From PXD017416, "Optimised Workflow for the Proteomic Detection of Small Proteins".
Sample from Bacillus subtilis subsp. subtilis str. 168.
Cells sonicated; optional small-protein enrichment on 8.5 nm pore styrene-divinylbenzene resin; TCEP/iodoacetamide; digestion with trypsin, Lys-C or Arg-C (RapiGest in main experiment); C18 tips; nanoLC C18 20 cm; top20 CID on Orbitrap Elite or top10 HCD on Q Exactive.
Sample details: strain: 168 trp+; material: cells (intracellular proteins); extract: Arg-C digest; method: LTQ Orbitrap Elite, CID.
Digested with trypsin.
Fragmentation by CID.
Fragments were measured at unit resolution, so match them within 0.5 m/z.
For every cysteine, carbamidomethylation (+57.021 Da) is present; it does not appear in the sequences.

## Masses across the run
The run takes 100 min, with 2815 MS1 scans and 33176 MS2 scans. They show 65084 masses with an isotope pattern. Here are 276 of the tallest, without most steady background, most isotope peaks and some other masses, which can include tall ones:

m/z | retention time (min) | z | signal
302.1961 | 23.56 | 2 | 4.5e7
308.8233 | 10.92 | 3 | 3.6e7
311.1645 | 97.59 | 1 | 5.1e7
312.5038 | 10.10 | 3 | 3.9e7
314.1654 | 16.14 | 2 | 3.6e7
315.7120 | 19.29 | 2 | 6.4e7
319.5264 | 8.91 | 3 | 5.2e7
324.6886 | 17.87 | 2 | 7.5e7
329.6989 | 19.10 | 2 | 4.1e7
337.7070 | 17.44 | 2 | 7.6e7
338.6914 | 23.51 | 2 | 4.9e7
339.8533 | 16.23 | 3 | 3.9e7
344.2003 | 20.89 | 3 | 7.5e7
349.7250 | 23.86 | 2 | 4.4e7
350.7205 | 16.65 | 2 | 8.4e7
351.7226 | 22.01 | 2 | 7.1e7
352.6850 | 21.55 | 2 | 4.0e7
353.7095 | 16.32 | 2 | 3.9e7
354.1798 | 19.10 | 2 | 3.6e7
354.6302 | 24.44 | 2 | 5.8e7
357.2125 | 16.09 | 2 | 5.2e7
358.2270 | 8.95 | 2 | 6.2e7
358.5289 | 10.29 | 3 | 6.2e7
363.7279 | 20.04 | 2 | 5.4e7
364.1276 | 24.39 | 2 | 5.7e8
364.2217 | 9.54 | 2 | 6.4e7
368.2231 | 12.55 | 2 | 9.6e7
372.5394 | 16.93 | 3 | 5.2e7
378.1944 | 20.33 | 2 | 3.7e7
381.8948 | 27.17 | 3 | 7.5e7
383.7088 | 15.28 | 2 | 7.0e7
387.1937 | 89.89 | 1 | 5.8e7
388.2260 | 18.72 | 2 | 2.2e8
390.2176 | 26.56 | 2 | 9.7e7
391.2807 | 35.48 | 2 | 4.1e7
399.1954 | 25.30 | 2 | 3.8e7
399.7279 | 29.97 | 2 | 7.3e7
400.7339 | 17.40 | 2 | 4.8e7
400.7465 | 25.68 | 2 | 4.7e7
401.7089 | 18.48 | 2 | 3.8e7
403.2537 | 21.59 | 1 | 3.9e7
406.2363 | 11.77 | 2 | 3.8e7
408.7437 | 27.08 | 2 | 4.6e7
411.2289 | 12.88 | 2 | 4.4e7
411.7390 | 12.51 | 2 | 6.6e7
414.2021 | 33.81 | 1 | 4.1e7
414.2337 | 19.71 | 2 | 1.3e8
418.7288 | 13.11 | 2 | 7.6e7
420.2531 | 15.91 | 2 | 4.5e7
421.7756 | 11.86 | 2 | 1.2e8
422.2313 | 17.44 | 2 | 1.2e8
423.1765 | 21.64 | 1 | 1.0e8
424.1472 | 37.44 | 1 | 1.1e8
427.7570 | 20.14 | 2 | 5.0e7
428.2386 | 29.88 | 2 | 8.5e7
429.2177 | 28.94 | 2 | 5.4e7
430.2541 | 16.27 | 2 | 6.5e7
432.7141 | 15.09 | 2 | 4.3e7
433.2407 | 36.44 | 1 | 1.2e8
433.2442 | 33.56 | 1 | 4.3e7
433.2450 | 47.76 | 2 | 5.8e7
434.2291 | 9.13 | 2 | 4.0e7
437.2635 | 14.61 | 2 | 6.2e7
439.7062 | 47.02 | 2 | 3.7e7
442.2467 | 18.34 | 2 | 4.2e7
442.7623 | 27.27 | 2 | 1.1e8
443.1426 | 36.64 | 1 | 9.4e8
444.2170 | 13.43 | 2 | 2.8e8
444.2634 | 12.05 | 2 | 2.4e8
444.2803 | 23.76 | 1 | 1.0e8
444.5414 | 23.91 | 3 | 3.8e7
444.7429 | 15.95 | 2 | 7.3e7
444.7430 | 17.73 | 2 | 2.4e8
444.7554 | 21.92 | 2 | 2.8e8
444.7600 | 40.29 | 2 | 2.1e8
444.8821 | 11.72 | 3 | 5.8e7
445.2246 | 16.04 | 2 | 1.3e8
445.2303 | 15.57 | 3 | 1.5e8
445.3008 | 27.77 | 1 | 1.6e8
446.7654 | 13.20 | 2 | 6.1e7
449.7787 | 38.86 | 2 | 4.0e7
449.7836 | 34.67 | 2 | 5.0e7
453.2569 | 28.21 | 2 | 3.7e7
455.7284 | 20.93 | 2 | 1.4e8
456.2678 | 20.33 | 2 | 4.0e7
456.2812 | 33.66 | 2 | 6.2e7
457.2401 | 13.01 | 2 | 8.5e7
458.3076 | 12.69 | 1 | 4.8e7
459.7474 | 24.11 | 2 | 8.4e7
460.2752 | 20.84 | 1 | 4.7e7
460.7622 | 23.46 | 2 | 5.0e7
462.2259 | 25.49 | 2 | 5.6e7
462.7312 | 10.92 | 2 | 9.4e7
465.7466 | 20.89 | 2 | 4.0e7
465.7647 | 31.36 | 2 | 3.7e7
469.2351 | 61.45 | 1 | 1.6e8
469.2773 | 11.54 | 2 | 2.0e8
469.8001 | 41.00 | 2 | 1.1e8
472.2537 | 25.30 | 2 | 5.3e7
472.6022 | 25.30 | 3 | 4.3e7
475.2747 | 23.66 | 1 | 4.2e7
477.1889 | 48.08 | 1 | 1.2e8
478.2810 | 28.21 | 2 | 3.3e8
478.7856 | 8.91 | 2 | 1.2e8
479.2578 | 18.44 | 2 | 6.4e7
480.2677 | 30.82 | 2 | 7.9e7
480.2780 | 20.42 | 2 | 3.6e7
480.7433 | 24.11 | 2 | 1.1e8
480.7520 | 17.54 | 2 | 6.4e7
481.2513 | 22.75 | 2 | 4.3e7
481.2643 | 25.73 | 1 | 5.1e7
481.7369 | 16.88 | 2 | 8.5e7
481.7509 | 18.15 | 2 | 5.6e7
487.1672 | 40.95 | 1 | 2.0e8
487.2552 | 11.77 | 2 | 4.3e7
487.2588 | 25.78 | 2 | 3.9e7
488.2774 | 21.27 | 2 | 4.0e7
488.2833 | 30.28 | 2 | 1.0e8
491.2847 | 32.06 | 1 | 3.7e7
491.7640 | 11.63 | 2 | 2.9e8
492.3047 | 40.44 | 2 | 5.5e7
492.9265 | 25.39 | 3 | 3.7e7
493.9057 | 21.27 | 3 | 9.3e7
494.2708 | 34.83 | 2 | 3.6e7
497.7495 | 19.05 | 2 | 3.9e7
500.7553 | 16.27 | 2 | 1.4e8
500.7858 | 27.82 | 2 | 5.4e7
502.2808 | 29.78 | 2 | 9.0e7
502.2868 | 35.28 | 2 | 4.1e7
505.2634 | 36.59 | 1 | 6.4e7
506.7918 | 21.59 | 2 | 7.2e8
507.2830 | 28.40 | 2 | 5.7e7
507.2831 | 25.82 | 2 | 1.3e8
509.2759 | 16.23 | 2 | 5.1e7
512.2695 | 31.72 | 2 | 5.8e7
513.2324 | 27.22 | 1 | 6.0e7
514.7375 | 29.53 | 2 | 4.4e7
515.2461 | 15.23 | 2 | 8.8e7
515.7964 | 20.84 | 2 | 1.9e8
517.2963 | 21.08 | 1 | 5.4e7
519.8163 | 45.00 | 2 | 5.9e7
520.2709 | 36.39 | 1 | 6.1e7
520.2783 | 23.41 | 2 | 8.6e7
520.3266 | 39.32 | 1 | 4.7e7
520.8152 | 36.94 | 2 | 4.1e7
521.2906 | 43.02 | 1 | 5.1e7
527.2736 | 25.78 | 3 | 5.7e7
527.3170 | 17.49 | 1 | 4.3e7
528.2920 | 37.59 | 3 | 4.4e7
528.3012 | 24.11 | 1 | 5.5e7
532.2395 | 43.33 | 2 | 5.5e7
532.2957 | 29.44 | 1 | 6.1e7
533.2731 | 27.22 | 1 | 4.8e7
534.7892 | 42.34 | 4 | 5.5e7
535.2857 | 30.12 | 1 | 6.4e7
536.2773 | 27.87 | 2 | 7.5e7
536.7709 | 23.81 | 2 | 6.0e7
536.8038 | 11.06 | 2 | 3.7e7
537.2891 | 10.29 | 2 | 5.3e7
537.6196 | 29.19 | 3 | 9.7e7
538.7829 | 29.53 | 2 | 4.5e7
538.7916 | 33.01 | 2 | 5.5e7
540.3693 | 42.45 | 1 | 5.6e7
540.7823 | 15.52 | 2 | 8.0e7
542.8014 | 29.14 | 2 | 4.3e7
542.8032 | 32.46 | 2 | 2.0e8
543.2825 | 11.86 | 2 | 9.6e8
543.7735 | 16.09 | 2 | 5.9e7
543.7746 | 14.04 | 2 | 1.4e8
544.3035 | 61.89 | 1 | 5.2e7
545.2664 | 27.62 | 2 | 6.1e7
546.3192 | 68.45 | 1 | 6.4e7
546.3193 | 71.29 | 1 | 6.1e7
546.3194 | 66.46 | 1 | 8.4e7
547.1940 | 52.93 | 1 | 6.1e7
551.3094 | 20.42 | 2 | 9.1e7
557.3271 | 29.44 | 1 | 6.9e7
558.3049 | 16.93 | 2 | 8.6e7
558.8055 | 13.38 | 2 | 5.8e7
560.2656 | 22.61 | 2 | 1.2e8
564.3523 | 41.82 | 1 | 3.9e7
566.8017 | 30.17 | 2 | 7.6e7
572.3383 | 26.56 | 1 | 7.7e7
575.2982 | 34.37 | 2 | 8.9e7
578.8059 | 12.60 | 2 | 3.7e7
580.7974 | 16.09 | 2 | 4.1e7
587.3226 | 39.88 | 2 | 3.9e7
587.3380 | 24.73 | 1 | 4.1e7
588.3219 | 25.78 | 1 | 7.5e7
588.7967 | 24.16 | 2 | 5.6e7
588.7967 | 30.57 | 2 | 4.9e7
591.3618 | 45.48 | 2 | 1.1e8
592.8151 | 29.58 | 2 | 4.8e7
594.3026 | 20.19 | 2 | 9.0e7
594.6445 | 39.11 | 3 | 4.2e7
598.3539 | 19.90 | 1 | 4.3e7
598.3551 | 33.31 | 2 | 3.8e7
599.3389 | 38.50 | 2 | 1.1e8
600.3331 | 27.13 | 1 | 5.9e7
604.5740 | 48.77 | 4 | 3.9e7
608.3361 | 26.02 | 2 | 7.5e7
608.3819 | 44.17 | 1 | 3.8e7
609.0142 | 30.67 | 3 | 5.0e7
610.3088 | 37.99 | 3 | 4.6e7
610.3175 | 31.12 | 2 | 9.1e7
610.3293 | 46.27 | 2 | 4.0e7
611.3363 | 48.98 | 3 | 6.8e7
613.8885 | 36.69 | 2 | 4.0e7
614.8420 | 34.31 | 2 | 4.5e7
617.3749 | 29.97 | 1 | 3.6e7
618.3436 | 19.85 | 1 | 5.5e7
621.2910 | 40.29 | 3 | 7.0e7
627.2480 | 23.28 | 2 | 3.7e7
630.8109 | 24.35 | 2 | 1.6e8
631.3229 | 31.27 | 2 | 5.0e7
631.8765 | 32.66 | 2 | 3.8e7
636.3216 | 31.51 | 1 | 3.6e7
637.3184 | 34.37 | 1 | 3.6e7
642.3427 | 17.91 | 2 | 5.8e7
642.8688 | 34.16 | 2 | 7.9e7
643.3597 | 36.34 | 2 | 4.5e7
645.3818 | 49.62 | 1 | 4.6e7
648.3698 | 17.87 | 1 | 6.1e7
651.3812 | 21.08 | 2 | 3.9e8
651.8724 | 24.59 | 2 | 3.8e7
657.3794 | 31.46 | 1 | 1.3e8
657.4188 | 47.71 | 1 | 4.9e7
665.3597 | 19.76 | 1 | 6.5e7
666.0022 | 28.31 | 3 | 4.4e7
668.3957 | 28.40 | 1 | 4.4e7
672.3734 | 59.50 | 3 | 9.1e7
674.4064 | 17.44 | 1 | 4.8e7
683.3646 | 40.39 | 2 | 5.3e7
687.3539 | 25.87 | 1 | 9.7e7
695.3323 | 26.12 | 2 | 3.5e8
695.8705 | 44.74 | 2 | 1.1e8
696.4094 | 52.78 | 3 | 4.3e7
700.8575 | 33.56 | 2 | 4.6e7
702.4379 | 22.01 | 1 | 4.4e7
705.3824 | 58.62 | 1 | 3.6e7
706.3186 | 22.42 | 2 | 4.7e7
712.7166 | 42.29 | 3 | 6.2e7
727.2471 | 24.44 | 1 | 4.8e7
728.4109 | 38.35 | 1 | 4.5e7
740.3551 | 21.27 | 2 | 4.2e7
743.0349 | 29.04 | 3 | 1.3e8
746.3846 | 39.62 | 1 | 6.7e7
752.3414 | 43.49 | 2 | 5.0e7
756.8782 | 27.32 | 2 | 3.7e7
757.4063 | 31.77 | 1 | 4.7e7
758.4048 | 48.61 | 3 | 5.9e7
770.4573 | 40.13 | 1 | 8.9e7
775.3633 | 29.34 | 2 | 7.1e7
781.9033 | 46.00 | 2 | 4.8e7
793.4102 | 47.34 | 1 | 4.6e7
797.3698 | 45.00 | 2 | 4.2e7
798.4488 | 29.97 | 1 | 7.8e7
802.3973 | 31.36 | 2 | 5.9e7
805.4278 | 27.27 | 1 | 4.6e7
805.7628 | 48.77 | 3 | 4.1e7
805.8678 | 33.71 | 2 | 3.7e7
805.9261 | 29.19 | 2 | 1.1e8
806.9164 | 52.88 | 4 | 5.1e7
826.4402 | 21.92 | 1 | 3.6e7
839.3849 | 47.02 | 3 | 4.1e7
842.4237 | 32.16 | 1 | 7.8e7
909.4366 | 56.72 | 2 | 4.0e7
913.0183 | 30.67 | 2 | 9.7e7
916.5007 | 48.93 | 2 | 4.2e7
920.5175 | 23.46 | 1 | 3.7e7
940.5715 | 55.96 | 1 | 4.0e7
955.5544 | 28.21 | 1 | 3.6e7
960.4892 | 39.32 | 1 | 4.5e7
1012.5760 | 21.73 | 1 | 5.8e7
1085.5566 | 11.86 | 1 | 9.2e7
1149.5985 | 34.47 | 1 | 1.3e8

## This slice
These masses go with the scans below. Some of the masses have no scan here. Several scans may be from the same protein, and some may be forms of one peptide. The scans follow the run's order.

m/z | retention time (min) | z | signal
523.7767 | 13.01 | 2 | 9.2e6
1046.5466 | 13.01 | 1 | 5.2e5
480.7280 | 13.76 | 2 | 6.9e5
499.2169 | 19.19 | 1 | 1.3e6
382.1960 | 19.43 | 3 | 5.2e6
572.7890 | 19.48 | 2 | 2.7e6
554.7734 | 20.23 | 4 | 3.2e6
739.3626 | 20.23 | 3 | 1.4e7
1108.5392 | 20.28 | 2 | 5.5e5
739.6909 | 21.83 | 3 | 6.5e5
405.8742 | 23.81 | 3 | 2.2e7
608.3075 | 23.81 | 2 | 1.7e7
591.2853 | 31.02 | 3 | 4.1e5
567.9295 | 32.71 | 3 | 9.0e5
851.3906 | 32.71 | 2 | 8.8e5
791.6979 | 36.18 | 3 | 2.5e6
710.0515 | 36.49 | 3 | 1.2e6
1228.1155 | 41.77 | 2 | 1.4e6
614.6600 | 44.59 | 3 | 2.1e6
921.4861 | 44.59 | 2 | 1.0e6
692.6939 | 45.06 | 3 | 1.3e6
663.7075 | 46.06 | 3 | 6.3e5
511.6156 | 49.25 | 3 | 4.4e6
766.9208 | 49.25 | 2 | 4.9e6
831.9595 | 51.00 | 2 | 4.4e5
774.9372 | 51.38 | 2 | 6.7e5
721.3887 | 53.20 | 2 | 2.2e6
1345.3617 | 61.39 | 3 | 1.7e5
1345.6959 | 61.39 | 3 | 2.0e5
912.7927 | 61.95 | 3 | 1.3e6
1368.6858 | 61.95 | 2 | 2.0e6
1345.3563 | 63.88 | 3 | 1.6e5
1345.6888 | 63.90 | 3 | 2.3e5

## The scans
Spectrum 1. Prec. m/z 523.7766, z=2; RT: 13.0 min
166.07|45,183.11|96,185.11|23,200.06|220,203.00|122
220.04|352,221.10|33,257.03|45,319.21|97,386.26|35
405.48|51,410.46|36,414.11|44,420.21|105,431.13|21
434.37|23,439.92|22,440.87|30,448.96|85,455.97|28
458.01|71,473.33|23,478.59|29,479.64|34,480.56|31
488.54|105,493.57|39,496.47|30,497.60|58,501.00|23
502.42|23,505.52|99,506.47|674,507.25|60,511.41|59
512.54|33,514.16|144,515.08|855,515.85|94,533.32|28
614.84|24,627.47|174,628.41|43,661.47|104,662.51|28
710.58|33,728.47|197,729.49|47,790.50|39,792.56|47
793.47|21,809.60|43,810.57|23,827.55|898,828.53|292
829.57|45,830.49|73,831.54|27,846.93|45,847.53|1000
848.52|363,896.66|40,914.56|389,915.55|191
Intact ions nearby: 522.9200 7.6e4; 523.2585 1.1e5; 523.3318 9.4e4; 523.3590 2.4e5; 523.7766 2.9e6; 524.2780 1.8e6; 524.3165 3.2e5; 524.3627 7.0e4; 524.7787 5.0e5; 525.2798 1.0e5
Best hit: AQGEKITVSN
Assignment confidence: secure
From: Isocitrate dehydrogenase [NADP] (icd, P39126)
Fragment assignments: 183.11 -> b2-NH3; 200.06 -> b2; 220.04 -> y2; 319.21 -> y3; 386.26 -> b4; 420.21 -> y4; 448.96 -> b9-H2O^2; 488.54 -> y9^2; 515.08 -> p-H2O^2; 533.32 -> y5; 627.47 -> b6; 628.41 -> b6 iso1; 661.47 -> y6; 662.51 -> y6 iso1; 728.47 -> b7; 729.49 -> b7 iso1; 790.50 -> y7; 809.60 -> b8-H2O; 827.55 -> b8; 828.53 -> b8 iso1; 830.49 -> y8-NH3; 831.54 -> y8-NH3 iso1; 847.53 -> y8; 848.52 -> y8 iso1; 914.56 -> b9; 915.55 -> b9 iso1

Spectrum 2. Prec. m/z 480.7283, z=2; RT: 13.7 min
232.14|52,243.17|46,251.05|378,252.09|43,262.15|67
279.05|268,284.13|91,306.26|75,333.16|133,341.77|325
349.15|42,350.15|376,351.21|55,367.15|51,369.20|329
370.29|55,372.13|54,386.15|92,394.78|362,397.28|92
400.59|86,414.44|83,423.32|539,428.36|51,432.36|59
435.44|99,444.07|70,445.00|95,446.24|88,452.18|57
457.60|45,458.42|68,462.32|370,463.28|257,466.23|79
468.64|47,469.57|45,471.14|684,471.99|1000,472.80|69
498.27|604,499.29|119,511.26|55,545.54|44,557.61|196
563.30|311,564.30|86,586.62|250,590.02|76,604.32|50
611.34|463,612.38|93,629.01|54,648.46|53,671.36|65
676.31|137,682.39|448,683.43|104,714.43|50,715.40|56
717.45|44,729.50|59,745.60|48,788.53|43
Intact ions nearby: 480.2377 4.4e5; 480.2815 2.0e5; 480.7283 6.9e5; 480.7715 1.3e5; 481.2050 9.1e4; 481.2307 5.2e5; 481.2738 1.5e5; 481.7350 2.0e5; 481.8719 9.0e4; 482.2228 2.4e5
Best hit: DYAIEHGR
Assignment confidence: secure
From: Isocitrate dehydrogenase [NADP] (icd, P39126)
Fragment assignments: 232.14 -> y2; 251.05 -> a2; 279.05 -> b2; 341.77 -> y6^2; 350.15 -> b3; 369.20 -> y3; 370.29 -> y3 iso1; 423.32 -> y7^2; 463.28 -> b4; 471.99 -> p-H2O^2; 498.27 -> y4; 499.29 -> y4 iso1; 611.34 -> y5; 612.38 -> y5 iso1; 682.39 -> y6; 683.43 -> y6 iso1

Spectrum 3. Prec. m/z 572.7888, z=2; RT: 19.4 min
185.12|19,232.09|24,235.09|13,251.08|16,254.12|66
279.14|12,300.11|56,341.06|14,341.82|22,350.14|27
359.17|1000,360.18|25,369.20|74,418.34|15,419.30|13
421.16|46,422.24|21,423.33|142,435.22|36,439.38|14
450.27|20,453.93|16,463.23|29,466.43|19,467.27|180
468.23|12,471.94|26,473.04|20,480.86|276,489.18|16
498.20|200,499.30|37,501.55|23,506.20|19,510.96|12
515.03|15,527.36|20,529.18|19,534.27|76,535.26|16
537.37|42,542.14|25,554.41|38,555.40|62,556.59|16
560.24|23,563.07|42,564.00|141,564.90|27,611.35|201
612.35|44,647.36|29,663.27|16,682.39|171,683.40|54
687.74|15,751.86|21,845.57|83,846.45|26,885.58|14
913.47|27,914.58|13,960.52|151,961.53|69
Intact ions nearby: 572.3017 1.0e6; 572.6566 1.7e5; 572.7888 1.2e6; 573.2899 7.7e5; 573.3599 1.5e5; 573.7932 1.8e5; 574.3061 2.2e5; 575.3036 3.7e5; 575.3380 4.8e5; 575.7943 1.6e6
Compared with scan 2, this peptide measures about 184.12 Da heavier. Shared peaks include scan 2's y2, y3, y4, y5, y6, y6^2 and y7^2. Moved by the same mass: that scan's b2 to 463.23 (b4 here), b3 to 534.27 (b5 here), b4 to 647.36 (b6 here).
Best hit: AIDYAIEHGR
Assignment confidence: secure
From: Isocitrate dehydrogenase [NADP] (icd, P39126)
Fragment assignments: 232.09 -> y2; 300.11 -> b3; 341.82 -> y6^2; 369.20 -> y3; 423.33 -> y7^2; 435.22 -> a4; 463.23 -> b4; 480.86 -> y8^2; 498.20 -> y4; 499.30 -> y4 iso1; 534.27 -> b5; 535.26 -> b5 iso1; 537.37 -> y9^2; 564.00 -> p-H2O^2; 611.35 -> y5; 612.35 -> y5 iso1; 647.36 -> b6; 682.39 -> y6; 683.40 -> y6 iso1; 845.57 -> y7; 846.45 -> y7 iso1; 913.47 -> b8; 914.58 -> b8 iso1; 960.52 -> y8; 961.53 -> y8 iso1

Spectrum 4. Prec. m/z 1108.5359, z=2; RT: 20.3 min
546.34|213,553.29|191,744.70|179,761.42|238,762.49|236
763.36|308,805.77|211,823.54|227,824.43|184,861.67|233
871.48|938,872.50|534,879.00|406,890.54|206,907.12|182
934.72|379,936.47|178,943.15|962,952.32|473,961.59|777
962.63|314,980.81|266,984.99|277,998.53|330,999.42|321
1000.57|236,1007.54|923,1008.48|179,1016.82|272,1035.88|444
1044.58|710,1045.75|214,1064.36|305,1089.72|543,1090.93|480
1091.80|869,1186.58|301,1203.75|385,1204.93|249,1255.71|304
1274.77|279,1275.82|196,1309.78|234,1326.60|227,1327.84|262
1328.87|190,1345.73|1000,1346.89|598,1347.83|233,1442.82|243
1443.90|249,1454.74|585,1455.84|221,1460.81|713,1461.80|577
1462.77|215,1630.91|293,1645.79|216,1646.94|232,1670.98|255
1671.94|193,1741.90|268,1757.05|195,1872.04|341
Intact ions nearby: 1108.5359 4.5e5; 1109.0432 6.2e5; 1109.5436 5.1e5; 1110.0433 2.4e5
Best hit: IAEEQGKDAANKAQSEAEAAGK
Assignment confidence: secure
From: Isocitrate dehydrogenase [NADP] (icd, P39126)
Fragment assignments: 546.34 -> y6; 553.29 -> b5-H2O; 762.49 -> y8; 823.54 -> y17^2; 871.48 -> b8; 872.50 -> b8 iso1; 890.54 -> y9; 952.32 -> y19^2; 961.59 -> y10; 962.63 -> y10 iso1; 1016.82 -> y20^2; 1089.72 -> y11; 1203.75 -> y12; 1204.93 -> y12 iso1; 1255.71 -> b12; 1274.77 -> y13; 1275.82 -> y13 iso1; 1309.78 -> b13-NH3; 1327.84 -> y14-H2O; 1328.87 -> y14-H2O iso1; 1345.73 -> y14; 1346.89 -> y14 iso1; 1442.82 -> y15-H2O; 1454.74 -> b14; 1455.84 -> b14 iso1; 1460.81 -> y15; 1461.80 -> y15 iso1; 1645.79 -> y17; 1646.94 -> y17 iso1; 1670.98 -> b16; 1671.94 -> b16 iso1; 1741.90 -> b17

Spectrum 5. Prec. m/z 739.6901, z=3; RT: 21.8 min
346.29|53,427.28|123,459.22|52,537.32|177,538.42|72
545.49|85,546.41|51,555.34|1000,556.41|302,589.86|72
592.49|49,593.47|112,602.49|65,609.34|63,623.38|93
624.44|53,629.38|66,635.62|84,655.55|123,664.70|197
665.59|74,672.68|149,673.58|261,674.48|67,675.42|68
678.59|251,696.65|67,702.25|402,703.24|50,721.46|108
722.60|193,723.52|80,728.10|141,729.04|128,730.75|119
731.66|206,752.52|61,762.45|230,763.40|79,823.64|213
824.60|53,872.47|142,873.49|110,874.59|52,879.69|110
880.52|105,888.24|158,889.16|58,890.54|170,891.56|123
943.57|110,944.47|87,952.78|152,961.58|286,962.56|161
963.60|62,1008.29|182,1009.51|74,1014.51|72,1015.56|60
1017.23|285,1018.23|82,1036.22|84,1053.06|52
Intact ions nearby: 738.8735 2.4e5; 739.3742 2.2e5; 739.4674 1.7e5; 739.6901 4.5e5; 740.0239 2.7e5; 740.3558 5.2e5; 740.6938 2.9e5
Best hit: IAEEEGKDAANKAQSEAEAAGK
Assignment confidence: secure
From: Isocitrate dehydrogenase [NADP] (icd, P39126) (or a close relative)
Fragment assignments: 346.29 -> y4; 545.49 -> y11^2; 602.49 -> y12^2; 635.62 -> y19^3; 655.55 -> b13-H2O^2; 664.70 -> b13^2 or y14-H2O^2; 673.58 -> y14^2; 675.42 -> y7; 678.59 -> y20^3; 702.25 -> y21^3; 762.45 -> y8; 763.40 -> y8 iso1; 823.64 -> y17^2; 888.24 -> y18^2; 890.54 -> y9; 891.56 -> y9 iso1; 952.78 -> y19^2; 961.58 -> y10; 962.56 -> y10 iso1; 1014.51 -> b10; 1017.23 -> y20^2; 1036.22 -> b21^2

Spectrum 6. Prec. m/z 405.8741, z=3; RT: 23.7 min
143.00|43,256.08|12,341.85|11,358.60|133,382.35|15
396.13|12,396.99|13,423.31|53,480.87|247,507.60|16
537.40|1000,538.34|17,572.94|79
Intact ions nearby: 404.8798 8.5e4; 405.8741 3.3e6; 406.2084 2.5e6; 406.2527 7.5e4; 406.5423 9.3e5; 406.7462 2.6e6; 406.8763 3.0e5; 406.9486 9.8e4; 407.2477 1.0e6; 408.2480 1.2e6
Relative to scan 3, this peptide measures about 71.04 Da heavier. Recurring here: scan 3's y7^2, y8^2 and y9^2.
Best hit: AAIDYAIEHGR
Assignment confidence: secure
From: Isocitrate dehydrogenase [NADP] (icd, P39126)
Fragment assignments: 143.00 -> b2; 358.60 -> y9^3; 423.31 -> y7^2; 480.87 -> y8^2; 537.40 -> y9^2; 572.94 -> y10^2

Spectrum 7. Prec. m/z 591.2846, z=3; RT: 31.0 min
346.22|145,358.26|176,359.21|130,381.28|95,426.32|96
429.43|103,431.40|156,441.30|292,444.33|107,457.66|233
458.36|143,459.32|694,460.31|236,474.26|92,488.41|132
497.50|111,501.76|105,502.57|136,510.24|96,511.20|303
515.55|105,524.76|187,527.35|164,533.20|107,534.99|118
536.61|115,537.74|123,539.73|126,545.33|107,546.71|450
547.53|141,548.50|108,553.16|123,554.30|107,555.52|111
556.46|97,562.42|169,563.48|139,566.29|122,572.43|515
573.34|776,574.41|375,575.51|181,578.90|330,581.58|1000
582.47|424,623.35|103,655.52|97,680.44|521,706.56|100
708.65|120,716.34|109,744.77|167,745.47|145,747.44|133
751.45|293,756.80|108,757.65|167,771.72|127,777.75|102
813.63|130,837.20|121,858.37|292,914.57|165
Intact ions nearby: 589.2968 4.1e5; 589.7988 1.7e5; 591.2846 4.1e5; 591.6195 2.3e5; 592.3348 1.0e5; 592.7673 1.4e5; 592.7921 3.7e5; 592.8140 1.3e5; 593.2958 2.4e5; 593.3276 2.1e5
Best hit: RENTEDIYAGIEYAK
Assignment confidence: secure
From: Isocitrate dehydrogenase [NADP] (icd, P39126)
Fragment assignments: 381.28 -> y3; 510.24 -> y4; 511.20 -> b8^2; 546.71 -> b9^2; 680.44 -> y6; 745.47 -> b6; 751.45 -> y7; 813.63 -> b14^2; 858.37 -> b7; 914.57 -> y8

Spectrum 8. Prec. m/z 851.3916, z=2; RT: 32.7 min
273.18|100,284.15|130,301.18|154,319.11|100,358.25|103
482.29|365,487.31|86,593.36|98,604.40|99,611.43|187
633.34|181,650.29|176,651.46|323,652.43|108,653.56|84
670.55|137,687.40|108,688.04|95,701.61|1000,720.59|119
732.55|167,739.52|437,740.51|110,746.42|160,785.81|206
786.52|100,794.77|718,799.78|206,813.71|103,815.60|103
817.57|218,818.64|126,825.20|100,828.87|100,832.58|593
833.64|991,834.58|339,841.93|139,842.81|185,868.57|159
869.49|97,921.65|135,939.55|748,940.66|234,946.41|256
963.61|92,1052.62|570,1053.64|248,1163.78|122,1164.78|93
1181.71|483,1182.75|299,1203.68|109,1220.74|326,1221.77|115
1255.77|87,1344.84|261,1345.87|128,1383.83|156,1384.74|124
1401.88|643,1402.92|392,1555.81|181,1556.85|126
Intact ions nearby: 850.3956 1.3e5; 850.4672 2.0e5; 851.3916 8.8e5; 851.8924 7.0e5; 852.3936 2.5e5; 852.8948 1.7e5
Best hit: NWGYELAEKEYGDK
Assignment confidence: secure
From: Isocitrate dehydrogenase [NADP] (icd, P39126)
Fragment assignments: 273.18 -> a2; 301.18 -> b2; 358.25 -> b3; 482.29 -> y4; 593.36 -> y5-H2O; 611.43 -> y5; 633.34 -> b5-NH3; 650.29 -> b5; 701.61 -> y12^2; 739.52 -> y6; 740.51 -> y6 iso1; 746.42 -> b6-NH3; 794.77 -> y13^2; 817.57 -> b7-NH3; 818.64 -> b7-NH3 iso1; 842.81 -> p-H2O^2; 868.57 -> y7; 869.49 -> y7 iso1; 939.55 -> y8; 940.66 -> y8 iso1; 963.61 -> b8; 1052.62 -> y9; 1053.64 -> y9 iso1; 1181.71 -> y10; 1182.75 -> y10 iso1; 1203.68 -> b10-NH3; 1220.74 -> b10; 1221.77 -> b10 iso1; 1344.84 -> y11; 1345.87 -> y11 iso1; 1383.83 -> b11 or y12-H2O; 1401.88 -> y12; 1402.92 -> y12 iso1; 1555.81 -> b13; 1556.85 -> b13 iso1

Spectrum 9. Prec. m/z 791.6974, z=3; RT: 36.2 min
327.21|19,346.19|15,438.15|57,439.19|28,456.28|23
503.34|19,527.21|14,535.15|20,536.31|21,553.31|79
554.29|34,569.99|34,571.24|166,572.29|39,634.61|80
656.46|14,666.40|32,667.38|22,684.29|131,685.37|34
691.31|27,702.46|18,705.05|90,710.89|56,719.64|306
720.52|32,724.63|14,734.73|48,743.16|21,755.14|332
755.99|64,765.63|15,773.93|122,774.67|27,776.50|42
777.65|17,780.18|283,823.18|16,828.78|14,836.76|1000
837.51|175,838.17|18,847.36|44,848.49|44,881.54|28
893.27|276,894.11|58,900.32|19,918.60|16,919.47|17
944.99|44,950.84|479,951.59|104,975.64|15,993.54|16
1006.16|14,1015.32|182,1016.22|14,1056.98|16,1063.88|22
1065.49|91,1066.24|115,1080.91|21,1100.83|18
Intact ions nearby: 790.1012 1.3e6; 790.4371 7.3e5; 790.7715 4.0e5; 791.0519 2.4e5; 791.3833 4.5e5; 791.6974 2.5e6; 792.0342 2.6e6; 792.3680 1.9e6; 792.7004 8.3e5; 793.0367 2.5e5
Best hit: ENTEDIYAGIEYAKGSEEVQK
Assignment confidence: probable
From: Isocitrate dehydrogenase [NADP] (icd, P39126)
Fragment assignments: 456.28 -> b4-H2O; 569.99 -> y10^2; 571.24 -> b5-H2O; 572.29 -> b5-H2O iso1; 634.61 -> y11^2; 684.29 -> b6-H2O; 685.37 -> b6-H2O iso1; 705.05 -> y19-H2O^3 or y19-NH3^3; 719.64 -> y13^2; 755.14 -> y14^2; 776.50 -> y7; 777.65 -> y7 iso1; 836.76 -> y15^2; 847.36 -> b7-H2O; 893.27 -> y16^2; 950.84 -> y17^2; 1015.32 -> y18^2; 1065.49 -> y19^2

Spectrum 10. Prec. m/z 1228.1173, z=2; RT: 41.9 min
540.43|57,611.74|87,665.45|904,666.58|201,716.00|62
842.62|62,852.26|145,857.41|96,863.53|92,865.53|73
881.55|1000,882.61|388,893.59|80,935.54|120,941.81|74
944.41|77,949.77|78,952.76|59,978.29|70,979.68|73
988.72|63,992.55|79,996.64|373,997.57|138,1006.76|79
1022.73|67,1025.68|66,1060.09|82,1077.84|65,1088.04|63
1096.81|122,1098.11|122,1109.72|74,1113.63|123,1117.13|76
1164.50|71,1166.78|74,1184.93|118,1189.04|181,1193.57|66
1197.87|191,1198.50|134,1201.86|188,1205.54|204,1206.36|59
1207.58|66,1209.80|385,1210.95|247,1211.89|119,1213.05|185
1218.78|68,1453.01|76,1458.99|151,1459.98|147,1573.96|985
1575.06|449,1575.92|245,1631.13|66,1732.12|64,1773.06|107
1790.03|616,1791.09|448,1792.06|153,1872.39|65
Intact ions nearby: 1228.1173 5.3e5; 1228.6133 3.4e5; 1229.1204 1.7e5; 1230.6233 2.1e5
Best hit: not identified

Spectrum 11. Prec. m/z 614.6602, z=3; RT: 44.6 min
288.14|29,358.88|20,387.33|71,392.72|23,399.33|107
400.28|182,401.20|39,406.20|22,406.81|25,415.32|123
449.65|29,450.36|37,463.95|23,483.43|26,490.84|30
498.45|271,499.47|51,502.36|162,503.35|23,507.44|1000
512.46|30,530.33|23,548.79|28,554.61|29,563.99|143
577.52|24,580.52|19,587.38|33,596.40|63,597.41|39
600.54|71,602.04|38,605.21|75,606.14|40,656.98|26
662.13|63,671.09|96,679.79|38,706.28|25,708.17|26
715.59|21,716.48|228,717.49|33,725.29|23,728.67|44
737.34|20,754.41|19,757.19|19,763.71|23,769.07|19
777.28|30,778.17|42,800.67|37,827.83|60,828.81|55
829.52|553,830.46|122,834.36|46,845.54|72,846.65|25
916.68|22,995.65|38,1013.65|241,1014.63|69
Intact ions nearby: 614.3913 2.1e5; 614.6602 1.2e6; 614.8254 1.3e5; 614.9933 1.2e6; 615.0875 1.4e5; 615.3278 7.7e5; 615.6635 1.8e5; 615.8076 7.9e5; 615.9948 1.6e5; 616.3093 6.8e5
Best hit: NKTGEWLPAETLDVIR
Assignment confidence: secure
From: Isocitrate dehydrogenase [NADP] (icd, P39126)
Fragment assignments: 387.33 -> y3; 415.32 -> b7^2; 463.95 -> b8^2; 498.45 -> y9-H2O^2; 502.36 -> y4; 503.35 -> y4 iso1; 507.44 -> y9^2; 530.33 -> b5; 563.99 -> b10^2 or y10^2; 656.98 -> y11^2; 671.09 -> b12^2; 716.48 -> y6; 717.49 -> y6 iso1; 800.67 -> y14^2; 829.52 -> b7; 830.46 -> b7 iso1; 845.54 -> y7; 846.65 -> y7 iso1; 916.68 -> y8; 1013.65 -> y9; 1014.63 -> y9 iso1

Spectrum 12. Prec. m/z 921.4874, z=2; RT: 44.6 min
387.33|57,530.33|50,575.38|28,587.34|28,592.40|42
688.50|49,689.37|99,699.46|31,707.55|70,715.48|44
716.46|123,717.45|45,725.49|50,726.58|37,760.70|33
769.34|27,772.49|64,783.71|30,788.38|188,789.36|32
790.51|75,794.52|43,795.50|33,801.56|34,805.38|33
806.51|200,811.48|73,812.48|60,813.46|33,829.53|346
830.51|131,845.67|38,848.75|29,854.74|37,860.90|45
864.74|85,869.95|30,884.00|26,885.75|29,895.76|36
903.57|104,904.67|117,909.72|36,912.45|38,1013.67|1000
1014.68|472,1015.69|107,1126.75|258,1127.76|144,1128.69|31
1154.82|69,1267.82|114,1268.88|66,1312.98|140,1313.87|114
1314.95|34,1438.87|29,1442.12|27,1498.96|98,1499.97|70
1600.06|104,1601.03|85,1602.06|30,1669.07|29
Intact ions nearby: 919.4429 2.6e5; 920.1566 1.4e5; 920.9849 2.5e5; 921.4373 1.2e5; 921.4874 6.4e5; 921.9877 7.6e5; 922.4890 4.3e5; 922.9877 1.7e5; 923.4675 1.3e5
The same neutral mass as scan 11, in a different charge state and at about the same time. Shared peaks include scan 11's b5, b7, y3, y7 and y9.
Best hit: NKTGEWLPAETLDVIR
Assignment confidence: secure
From: Isocitrate dehydrogenase [NADP] (icd, P39126)
Fragment assignments: 387.33 -> y3; 530.33 -> b5; 688.50 -> a6; 716.46 -> b6 or y6; 801.56 -> a7; 811.48 -> b7-H2O; 829.53 -> b7; 830.51 -> b7 iso1; 845.67 -> y7; 864.74 -> y15^2; 1013.67 -> y9; 1014.68 -> y9 iso1; 1126.75 -> y10 or b10; 1312.98 -> y11; 1313.87 -> y11 iso1; 1438.87 -> b13-NH3; 1498.96 -> y13; 1499.97 -> y13 iso1; 1600.06 -> y14; 1601.03 -> y14 iso1

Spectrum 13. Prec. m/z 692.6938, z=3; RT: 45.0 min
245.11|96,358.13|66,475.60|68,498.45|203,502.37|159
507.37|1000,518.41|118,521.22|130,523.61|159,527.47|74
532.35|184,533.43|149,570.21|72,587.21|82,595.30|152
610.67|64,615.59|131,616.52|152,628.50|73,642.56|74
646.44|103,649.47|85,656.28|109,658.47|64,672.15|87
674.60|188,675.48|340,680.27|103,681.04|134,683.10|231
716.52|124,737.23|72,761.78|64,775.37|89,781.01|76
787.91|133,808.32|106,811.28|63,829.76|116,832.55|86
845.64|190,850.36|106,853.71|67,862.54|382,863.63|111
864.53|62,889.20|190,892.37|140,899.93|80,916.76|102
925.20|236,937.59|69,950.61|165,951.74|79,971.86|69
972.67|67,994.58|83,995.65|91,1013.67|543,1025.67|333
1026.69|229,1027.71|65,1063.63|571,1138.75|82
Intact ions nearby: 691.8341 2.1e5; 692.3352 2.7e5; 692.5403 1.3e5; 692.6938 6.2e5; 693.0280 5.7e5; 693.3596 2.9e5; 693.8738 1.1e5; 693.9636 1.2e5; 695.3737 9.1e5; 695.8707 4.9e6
Relative to scan 12, this peptide measures about 234.10 Da heavier. Shared peaks include that scan's y7 and y9. Shifted by that mass: that scan's b7 to 1063.63 (b9 here).
Best hit: AYNKTGEWLPAETLDVIR
Assignment confidence: secure
From: Isocitrate dehydrogenase [NADP] (icd, P39126)
Fragment assignments: 498.45 -> y9-H2O^2; 502.37 -> y4; 507.37 -> y9^2; 523.61 -> b9-H2O^2; 532.35 -> b9^2; 615.59 -> y5; 616.52 -> b11^2; 672.15 -> b12-H2O^2; 681.04 -> b12^2; 716.52 -> y6; 787.91 -> b14^2; 845.64 -> y7; 916.76 -> y8; 950.61 -> b8; 995.65 -> y9-H2O; 1013.67 -> y9; 1063.63 -> b9

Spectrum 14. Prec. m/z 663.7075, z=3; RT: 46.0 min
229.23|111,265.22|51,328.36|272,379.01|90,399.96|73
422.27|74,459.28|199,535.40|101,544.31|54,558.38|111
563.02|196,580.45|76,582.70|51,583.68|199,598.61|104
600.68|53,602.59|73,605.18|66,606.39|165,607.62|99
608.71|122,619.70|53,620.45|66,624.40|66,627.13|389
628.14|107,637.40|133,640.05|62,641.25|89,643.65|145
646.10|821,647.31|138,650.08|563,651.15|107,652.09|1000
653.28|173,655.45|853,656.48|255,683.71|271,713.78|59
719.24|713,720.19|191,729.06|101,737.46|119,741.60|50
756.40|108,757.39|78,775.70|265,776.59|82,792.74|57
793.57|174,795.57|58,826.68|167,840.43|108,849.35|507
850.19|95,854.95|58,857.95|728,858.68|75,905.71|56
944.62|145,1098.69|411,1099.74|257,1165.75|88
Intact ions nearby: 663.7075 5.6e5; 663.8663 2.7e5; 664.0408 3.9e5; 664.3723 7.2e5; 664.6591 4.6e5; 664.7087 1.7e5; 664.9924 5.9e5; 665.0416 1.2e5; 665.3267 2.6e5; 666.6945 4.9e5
Best hit: EYFIAIKGPLTTPVGGGIR
Assignment confidence: secure
From: Isocitrate dehydrogenase [NADP] (icd, P39126)
Fragment assignments: 265.22 -> a2; 328.36 -> y7^2 or y3-NH3; 379.01 -> y8^2; 422.27 -> b3-H2O; 459.28 -> y5; 535.40 -> b4-H2O; 558.38 -> y6; 563.02 -> y12^2; 606.39 -> b5-H2O; 624.40 -> b5; 627.13 -> y13^2; 637.40 -> y7-H2O; 655.45 -> y7; 656.48 -> y7 iso1; 683.71 -> y14^2; 719.24 -> y15^2; 737.46 -> b6; 756.40 -> y8; 775.70 -> y16^2; 849.35 -> y17^2

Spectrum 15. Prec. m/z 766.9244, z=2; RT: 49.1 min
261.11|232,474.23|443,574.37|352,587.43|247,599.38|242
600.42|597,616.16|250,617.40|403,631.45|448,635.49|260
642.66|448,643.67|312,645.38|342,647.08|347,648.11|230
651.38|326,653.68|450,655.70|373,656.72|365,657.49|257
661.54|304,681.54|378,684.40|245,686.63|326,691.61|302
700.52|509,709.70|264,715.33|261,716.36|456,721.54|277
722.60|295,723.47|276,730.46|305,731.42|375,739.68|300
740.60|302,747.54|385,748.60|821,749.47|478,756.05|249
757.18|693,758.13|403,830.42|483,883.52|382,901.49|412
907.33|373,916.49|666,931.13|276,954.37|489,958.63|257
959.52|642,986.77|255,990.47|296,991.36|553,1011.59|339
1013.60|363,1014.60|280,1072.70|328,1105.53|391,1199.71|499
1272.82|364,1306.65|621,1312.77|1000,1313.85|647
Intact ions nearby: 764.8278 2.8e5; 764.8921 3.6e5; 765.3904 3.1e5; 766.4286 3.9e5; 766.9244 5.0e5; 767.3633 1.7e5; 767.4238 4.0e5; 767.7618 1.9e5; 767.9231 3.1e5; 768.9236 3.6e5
Best hit: LISFLQ[Deamidated]NELNVNK
Assignment confidence: probable
Next best: LISFLQN[Deamidated]ELNVNK - outside chance
Positional isomers that this scan does not fully resolve.
From: Isocitrate dehydrogenase [NADP] (icd, P39126)
Fragment assignments (top candidate): 261.11 -> y2; 474.23 -> y4; 574.37 -> b5; 587.43 -> y5; 716.36 -> y6; 830.42 -> y7; 959.52 -> y8; 1072.70 -> y9; 1306.65 -> y11

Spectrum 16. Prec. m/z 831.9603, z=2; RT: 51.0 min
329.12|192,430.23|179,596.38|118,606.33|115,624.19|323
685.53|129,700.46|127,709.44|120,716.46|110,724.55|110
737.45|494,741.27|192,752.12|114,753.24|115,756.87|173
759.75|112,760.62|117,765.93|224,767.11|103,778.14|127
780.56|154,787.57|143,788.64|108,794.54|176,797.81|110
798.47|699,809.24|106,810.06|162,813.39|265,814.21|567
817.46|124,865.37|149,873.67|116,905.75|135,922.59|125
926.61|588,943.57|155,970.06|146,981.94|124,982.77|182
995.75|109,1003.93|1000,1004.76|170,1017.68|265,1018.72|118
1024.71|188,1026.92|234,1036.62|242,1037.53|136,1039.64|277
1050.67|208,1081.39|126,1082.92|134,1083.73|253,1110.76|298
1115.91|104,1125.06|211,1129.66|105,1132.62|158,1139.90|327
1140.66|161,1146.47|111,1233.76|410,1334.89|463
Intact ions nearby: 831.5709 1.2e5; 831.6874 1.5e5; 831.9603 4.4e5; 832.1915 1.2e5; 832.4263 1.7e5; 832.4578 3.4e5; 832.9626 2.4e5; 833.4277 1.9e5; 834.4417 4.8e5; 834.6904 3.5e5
Relative to scan 14, the neutral mass is about 326.19 Da lighter. Shared peaks include that scan's b5 and b6. Shifted by that mass: scan 14's y7 to 329.12 (y4 here), y8 to 430.23 (y5 here).
Best hit: EYFIAIKGPLTTPVGG
Assignment confidence: secure
From: Isocitrate dehydrogenase [NADP] (icd, P39126)
Fragment assignments: 329.12 -> y4; 430.23 -> y5; 596.38 -> a5; 606.33 -> b5-H2O; 624.19 -> b5; 709.44 -> a6; 737.45 -> b6; 741.27 -> y8; 798.47 -> y9; 865.37 -> b7; 922.59 -> b8; 926.61 -> y10; 1039.64 -> y11; 1110.76 -> y12; 1132.62 -> b10; 1233.76 -> b11; 1334.89 -> b12

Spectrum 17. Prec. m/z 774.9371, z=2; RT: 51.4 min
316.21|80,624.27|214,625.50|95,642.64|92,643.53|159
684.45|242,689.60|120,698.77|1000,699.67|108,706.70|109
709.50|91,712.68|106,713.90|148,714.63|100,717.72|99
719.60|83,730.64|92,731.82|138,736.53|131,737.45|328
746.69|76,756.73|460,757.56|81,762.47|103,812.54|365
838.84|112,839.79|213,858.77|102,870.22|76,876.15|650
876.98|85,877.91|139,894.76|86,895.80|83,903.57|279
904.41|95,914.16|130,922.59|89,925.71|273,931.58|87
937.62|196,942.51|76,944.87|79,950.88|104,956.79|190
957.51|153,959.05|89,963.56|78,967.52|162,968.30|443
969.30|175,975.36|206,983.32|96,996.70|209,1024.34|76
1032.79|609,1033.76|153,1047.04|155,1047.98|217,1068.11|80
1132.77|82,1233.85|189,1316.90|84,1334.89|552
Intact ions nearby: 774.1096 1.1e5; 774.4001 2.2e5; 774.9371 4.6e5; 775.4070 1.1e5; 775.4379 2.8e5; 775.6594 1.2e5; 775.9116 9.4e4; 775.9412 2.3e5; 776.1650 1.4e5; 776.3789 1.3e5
Relative to scan 16, the neutral mass is about 114.05 Da lighter. Recurring here: scan 16's b5, b6, b8, b10, b11 and b12. Shifted by that mass: scan 16's y5 to 316.21 (y3 here), y9 to 684.45 (y7 here), y10 to 812.54 (y8 here), y11 to 925.71 (y9 here), y12 to 996.70 (y10 here).
Best hit: EYFIAIKGPLTTPV
Assignment confidence: secure
From: Isocitrate dehydrogenase [NADP] (icd, P39126)
Fragment assignments: 316.21 -> y3; 624.27 -> b5; 684.45 -> y7; 709.50 -> a6; 737.45 -> b6; 812.54 -> y8; 922.59 -> b8; 925.71 -> y9; 996.70 -> y10; 1132.77 -> b10; 1233.85 -> b11; 1334.89 -> b12

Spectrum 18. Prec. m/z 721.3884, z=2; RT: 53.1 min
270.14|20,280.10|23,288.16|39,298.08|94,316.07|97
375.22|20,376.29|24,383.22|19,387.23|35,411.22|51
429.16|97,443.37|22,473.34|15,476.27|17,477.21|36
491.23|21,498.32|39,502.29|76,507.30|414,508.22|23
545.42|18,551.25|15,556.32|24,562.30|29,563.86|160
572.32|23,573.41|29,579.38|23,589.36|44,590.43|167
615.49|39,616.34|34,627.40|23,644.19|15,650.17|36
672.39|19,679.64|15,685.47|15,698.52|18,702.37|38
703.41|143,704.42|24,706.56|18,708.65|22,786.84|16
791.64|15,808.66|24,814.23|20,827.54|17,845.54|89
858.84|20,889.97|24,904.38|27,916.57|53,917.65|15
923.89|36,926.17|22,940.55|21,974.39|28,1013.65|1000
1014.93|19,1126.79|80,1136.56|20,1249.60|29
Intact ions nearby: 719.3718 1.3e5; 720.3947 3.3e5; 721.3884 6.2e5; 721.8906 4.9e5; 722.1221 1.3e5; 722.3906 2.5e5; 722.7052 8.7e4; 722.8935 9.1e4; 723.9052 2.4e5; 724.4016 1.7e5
Compared with scan 11, this peptide measures about 400.20 Da lighter. Recurring here: scan 11's y3, y4, y7, y8, y9 and y9^2. Moved by the same mass: that scan's b7 to 429.16 (b3 here).
Best hit: EWLPAETLDVIR
Assignment confidence: secure
From: Isocitrate dehydrogenase [NADP] (icd, P39126)
Fragment assignments: 270.14 -> y2-H2O; 298.08 -> b2-H2O; 316.07 -> b2; 387.23 -> y3; 411.22 -> b3-H2O; 429.16 -> b3; 502.29 -> y4; 507.30 -> y9^2; 563.86 -> y10^2; 579.38 -> b5-H2O; 615.49 -> y5; 845.54 -> y7; 916.57 -> y8; 917.65 -> y8 iso1; 940.55 -> b8; 1013.65 -> y9; 1249.60 -> b11-H2O

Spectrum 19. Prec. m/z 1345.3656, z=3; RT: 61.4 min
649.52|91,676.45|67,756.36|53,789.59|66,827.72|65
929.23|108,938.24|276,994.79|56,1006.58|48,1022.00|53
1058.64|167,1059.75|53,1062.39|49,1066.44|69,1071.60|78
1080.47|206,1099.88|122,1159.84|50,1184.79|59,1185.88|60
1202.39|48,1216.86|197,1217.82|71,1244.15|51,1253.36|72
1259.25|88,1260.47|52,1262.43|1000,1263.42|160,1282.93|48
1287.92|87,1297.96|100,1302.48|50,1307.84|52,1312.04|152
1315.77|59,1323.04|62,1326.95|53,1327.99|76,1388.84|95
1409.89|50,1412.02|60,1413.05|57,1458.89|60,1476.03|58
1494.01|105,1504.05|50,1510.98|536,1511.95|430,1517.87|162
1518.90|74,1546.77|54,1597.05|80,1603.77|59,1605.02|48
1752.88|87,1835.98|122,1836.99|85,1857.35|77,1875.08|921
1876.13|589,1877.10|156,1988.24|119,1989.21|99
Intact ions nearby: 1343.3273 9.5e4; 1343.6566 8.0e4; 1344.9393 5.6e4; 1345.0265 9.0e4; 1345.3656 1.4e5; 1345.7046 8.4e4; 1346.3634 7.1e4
Best hit: AQGEKITVSNGVLNVPNNPIIPFIEGDGTGPDIWNAASK via the M+1 peak
Assignment confidence: outside chance
Next best: AQGEKITVSN[Deamidated]GVLNVPNNPIIPFIEGDGTGPDIWNAASK - outside chance; AQGEKITVSNGVLNVPN[Deamidated]NPIIPFIEGDGTGPDIWNAASK - outside chance; AQGEKITVSNGVLNVPNN[Deamidated]PIIPFIEGDGTGPDIWNAASK - outside chance
From: Isocitrate dehydrogenase [NADP] (icd, P39126), if the peptide is right
Fragment assignments (top candidate): 649.52 -> b13^2; 676.45 -> y6; 756.36 -> b15^2; 789.59 -> y7; 827.72 -> b8; 938.24 -> y18^2; 994.79 -> y19^2; 1058.64 -> y10; 1059.75 -> y10 iso1; 1080.47 -> b21^2; 1099.88 -> y21^2; 1159.84 -> y11; 1184.79 -> b12; 1202.39 -> b23^2; 1216.86 -> y12; 1217.82 -> y12 iso1; 1253.36 -> y24-H2O^2; 1262.43 -> y24^2; 1297.96 -> b13; 1312.04 -> y25^2; 1388.84 -> y14; 1412.02 -> b14; 1413.05 -> b14 iso1; 1494.01 -> b15-NH3; 1510.98 -> b15; 1511.95 -> b15 iso1; 1517.87 -> y15; 1518.90 -> y15 iso1; 1835.98 -> b18; 1836.99 -> b18 iso1; 1875.08 -> y18; 1876.13 -> y18 iso1; 1988.24 -> y19; 1989.21 -> y19 iso1

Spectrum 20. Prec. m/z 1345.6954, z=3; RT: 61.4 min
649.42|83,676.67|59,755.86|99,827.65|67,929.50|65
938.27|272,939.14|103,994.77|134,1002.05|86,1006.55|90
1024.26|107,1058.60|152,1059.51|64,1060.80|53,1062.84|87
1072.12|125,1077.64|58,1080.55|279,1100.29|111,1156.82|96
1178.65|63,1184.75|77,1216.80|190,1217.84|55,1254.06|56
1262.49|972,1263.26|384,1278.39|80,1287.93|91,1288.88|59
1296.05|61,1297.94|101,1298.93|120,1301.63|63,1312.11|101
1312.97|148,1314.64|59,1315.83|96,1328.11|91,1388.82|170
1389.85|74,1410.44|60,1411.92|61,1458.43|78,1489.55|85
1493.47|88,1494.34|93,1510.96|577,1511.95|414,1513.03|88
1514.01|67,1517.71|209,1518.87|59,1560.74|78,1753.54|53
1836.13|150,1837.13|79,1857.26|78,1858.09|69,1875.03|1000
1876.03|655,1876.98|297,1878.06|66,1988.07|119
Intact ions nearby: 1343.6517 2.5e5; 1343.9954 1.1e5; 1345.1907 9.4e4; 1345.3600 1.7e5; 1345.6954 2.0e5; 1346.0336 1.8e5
Best hit: AQGEKITVSNGVLNVPN[Deamidated]NPIIPFIEGDGTGPDIWNAASK via the M+1 peak
Assignment confidence: uncertain
Next best: AQGEKITVSNGVLNVPNN[Deamidated]PIIPFIEGDGTGPDIWNAASK via the M+1 peak - outside chance; AQGEKITVSNGVLNVPNNPIIPFIEGDGTGPDIWNAASK via the M+2 peak - outside chance
Deamidation and a 13C precursor both add about 1 Da.
From: Isocitrate dehydrogenase [NADP] (icd, P39126)
Fragment assignments (top candidate): 649.42 -> b13^2; 676.67 -> y6; 827.65 -> b8; 938.27 -> y18^2; 994.77 -> y19^2; 1024.26 -> b20^2; 1058.60 -> y10; 1059.51 -> y10 iso1; 1080.55 -> b21^2; 1156.82 -> y22^2; 1184.75 -> b12; 1216.80 -> y12; 1217.84 -> y12 iso1; 1262.49 -> y24^2; 1297.94 -> b13; 1312.11 -> y25^2; 1388.82 -> y14; 1389.85 -> y14 iso1; 1411.92 -> b14; 1510.96 -> b15; 1511.95 -> b15 iso1; 1517.71 -> y15; 1518.87 -> y15 iso1; 1560.74 -> y30^2; 1875.03 -> y18; 1876.03 -> y18 iso1; 1988.07 -> y19

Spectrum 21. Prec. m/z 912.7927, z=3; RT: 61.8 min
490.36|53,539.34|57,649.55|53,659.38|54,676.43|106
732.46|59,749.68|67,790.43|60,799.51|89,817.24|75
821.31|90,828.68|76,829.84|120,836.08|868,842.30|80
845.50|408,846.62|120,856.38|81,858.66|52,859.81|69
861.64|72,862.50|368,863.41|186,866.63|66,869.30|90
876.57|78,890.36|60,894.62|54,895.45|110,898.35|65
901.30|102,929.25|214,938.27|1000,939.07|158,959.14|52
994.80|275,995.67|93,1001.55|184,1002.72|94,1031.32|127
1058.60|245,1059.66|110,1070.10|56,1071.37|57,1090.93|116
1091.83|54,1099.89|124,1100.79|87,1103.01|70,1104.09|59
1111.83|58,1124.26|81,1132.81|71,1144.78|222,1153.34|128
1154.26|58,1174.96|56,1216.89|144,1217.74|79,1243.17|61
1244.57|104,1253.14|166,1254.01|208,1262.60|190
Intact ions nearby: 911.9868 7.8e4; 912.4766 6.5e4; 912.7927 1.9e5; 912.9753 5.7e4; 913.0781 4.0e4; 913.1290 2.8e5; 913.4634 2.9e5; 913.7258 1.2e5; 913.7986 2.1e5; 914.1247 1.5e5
Best hit: NVPNNPIIPFIEGDGTGPDIWNAASK
Assignment confidence: probable
From: Isocitrate dehydrogenase [NADP] (icd, P39126)
Fragment assignments: 490.36 -> y5; 539.34 -> b5; 659.38 -> y6-NH3; 676.43 -> y6; 732.46 -> b7-NH3; 845.50 -> b8-NH3; 846.62 -> b8-NH3 iso1; 862.50 -> b8; 863.41 -> b8 iso1; 938.27 -> y18^2; 994.80 -> y19^2; 1001.55 -> y9; 1002.72 -> y9 iso1; 1031.32 -> b20^2; 1058.60 -> y10; 1059.66 -> y10 iso1; 1099.89 -> y21^2; 1124.26 -> b21^2; 1216.89 -> b23^2; 1243.17 -> b24-H2O^2; 1253.14 -> y24-H2O^2; 1262.60 -> y24^2

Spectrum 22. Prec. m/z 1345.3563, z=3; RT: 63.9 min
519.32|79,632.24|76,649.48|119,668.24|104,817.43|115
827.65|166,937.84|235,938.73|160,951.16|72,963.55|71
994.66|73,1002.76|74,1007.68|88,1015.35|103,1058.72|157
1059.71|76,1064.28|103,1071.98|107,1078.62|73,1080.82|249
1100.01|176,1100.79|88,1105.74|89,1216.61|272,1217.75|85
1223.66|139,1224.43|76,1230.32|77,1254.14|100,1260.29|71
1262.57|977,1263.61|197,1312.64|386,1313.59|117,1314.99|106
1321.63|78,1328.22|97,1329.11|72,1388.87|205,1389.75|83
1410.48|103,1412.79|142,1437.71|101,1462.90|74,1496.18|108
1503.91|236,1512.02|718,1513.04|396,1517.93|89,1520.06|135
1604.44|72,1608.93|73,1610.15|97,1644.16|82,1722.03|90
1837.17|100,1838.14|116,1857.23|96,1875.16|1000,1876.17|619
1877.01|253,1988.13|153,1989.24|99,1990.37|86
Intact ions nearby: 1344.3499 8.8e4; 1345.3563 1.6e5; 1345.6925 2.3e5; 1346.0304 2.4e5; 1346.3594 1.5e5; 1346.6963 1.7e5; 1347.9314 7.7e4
Best hit: AQGEKITVSN[Deamidated]GVLNVPNNPIIPFIEGDGTGPDIWNAASK
Assignment confidence: uncertain
Next best: AQGEKITVSNGVLN[Deamidated]VPNNPIIPFIEGDGTGPDIWNAASK - uncertain
Positional isomers that this scan does not fully resolve.
From: Isocitrate dehydrogenase [NADP] (icd, P39126), if the peptide is right
Fragment assignments (top candidate): 827.65 -> b8; 994.66 -> y19^2; 1015.35 -> b20-H2O^2; 1058.72 -> y10; 1059.71 -> y10 iso1; 1071.98 -> b21-H2O^2; 1080.82 -> b21^2; 1100.01 -> y21^2; 1216.61 -> y12; 1217.75 -> y12 iso1; 1260.29 -> y36^3; 1262.57 -> y24^2; 1314.99 -> b25-H2O^2; 1388.87 -> y14; 1389.75 -> y14 iso1; 1412.79 -> b14; 1512.02 -> b15; 1513.04 -> b15 iso1; 1517.93 -> y15; 1604.44 -> y31^2; 1608.93 -> b16; 1837.17 -> b18; 1838.14 -> b18 iso1; 1875.16 -> y18; 1876.17 -> y18 iso1; 1988.13 -> y19; 1989.24 -> y19 iso1

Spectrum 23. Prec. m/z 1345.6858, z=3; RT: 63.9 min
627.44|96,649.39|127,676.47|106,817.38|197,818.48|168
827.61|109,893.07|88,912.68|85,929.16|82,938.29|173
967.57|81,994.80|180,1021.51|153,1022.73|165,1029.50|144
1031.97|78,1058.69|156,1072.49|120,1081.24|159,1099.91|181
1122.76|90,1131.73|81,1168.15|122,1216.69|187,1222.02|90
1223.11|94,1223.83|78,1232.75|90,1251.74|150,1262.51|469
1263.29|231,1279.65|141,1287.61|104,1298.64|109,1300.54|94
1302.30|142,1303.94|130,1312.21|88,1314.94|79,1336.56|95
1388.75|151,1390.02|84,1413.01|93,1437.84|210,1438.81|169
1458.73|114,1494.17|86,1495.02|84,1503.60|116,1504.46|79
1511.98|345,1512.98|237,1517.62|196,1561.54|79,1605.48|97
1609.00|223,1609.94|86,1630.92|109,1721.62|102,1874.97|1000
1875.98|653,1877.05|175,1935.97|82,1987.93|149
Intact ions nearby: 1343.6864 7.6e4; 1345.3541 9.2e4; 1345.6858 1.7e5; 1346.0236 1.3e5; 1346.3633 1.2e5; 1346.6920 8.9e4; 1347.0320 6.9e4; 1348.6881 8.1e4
Best hit: AQGEKITVSN[Deamidated]GVLNVPNN[Deamidated]PIIPFIEGDGTGPDIWNAASK
Assignment confidence: uncertain
Next best: AQGEKITVSN[Deamidated]GVLNVPN[Deamidated]NPIIPFIEGDGTGPDIWNAASK - uncertain
Positional isomers that this scan does not fully resolve.
From: Isocitrate dehydrogenase [NADP] (icd, P39126)
Fragment assignments (top candidate): 627.44 -> b6; 676.47 -> y6; 827.61 -> b8; 938.29 -> y18^2; 994.80 -> y19^2; 1029.50 -> b10; 1058.69 -> y10; 1081.24 -> b21^2; 1099.91 -> y21^2; 1216.69 -> y12; 1262.51 -> y24^2; 1279.65 -> y37^3; 1298.64 -> b13; 1312.21 -> y25^2; 1388.75 -> y14; 1413.01 -> b14; 1511.98 -> b15; 1512.98 -> b15 iso1; 1517.62 -> y15 or b30^2; 1561.54 -> y30^2; 1609.00 -> b16; 1609.94 -> b16 iso1; 1630.92 -> y16; 1874.97 -> y18; 1875.98 -> y18 iso1; 1987.93 -> y19

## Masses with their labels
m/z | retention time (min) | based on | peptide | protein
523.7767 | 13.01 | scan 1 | AQGEKITVSN | icd
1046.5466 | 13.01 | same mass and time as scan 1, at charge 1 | AQGEKITVSN | icd
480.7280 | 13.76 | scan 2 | DYAIEHGR | icd
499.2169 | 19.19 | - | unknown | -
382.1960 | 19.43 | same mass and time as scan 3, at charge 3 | AIDYAIEHGR | icd
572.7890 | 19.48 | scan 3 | AIDYAIEHGR | icd
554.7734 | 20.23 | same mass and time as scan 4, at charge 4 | IAEEQGKDAANKAQSEAEAAGK | icd
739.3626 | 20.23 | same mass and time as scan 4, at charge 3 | IAEEQGKDAANKAQSEAEAAGK | icd
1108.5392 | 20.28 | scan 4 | IAEEQGKDAANKAQSEAEAAGK | icd
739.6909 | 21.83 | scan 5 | IAEEEGKDAANKAQSEAEAAGK | icd (or a close relative)
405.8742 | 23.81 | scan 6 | AAIDYAIEHGR | icd
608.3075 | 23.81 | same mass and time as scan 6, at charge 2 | AAIDYAIEHGR | icd
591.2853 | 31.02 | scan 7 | RENTEDIYAGIEYAK | icd
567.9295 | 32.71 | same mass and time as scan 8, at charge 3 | NWGYELAEKEYGDK | icd
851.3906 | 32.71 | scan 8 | NWGYELAEKEYGDK | icd
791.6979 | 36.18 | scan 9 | ENTEDIYAGIEYAKGSEEVQK | icd
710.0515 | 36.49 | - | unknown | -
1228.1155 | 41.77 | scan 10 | unknown | -
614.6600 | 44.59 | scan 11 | NKTGEWLPAETLDVIR | icd
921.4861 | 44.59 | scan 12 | NKTGEWLPAETLDVIR | icd
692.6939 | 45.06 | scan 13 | AYNKTGEWLPAETLDVIR | icd
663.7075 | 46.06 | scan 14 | EYFIAIKGPLTTPVGGGIR | icd
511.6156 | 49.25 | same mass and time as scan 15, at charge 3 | LISFLQ[Deamidated]NELNVNK (site uncertain) | icd
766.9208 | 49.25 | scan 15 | LISFLQ[Deamidated]NELNVNK (site uncertain) | icd
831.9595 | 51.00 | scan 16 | EYFIAIKGPLTTPVGG | icd
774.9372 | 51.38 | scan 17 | EYFIAIKGPLTTPV | icd
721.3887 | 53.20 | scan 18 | EWLPAETLDVIR | icd
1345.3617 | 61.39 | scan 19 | AQGEKITVSNGVLNVPNNPIIPFIEGDGTGPDIWNAASK via the M+1 peak (only a guess) | icd, if the peptide is right
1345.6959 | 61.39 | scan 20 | AQGEKITVSNGVLNVPN[Deamidated]NPIIPFIEGDGTGPDIWNAASK via the M+1 peak (uncertain) | icd
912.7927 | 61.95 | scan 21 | NVPNNPIIPFIEGDGTGPDIWNAASK | icd
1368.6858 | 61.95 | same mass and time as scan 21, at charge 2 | NVPNNPIIPFIEGDGTGPDIWNAASK | icd
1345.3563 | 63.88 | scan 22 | AQGEKITVSN[Deamidated]GVLNVPNNPIIPFIEGDGTGPDIWNAASK (only a guess) | icd, if the peptide is right
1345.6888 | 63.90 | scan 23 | AQGEKITVSN[Deamidated]GVLNVPNN[Deamidated]PIIPFIEGDGTGPDIWNAASK (site uncertain) | icd

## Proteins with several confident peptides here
- Scans 1, 2, 3, 4, 5, 6, 7, 8, 9, 11, 12, 13, 14, 15, 16, 17, 18, 20, 21 and 23: 18 peptides of Isocitrate dehydrogenase [NADP] (icd, P39126). These scans cover residues 2-40, 67-103, 144-178, 203-213, 234-247 and 257-278 of its 423 residues. 1 of the peptides could also come from a close relative. Scans 19 and 22 may belong here too.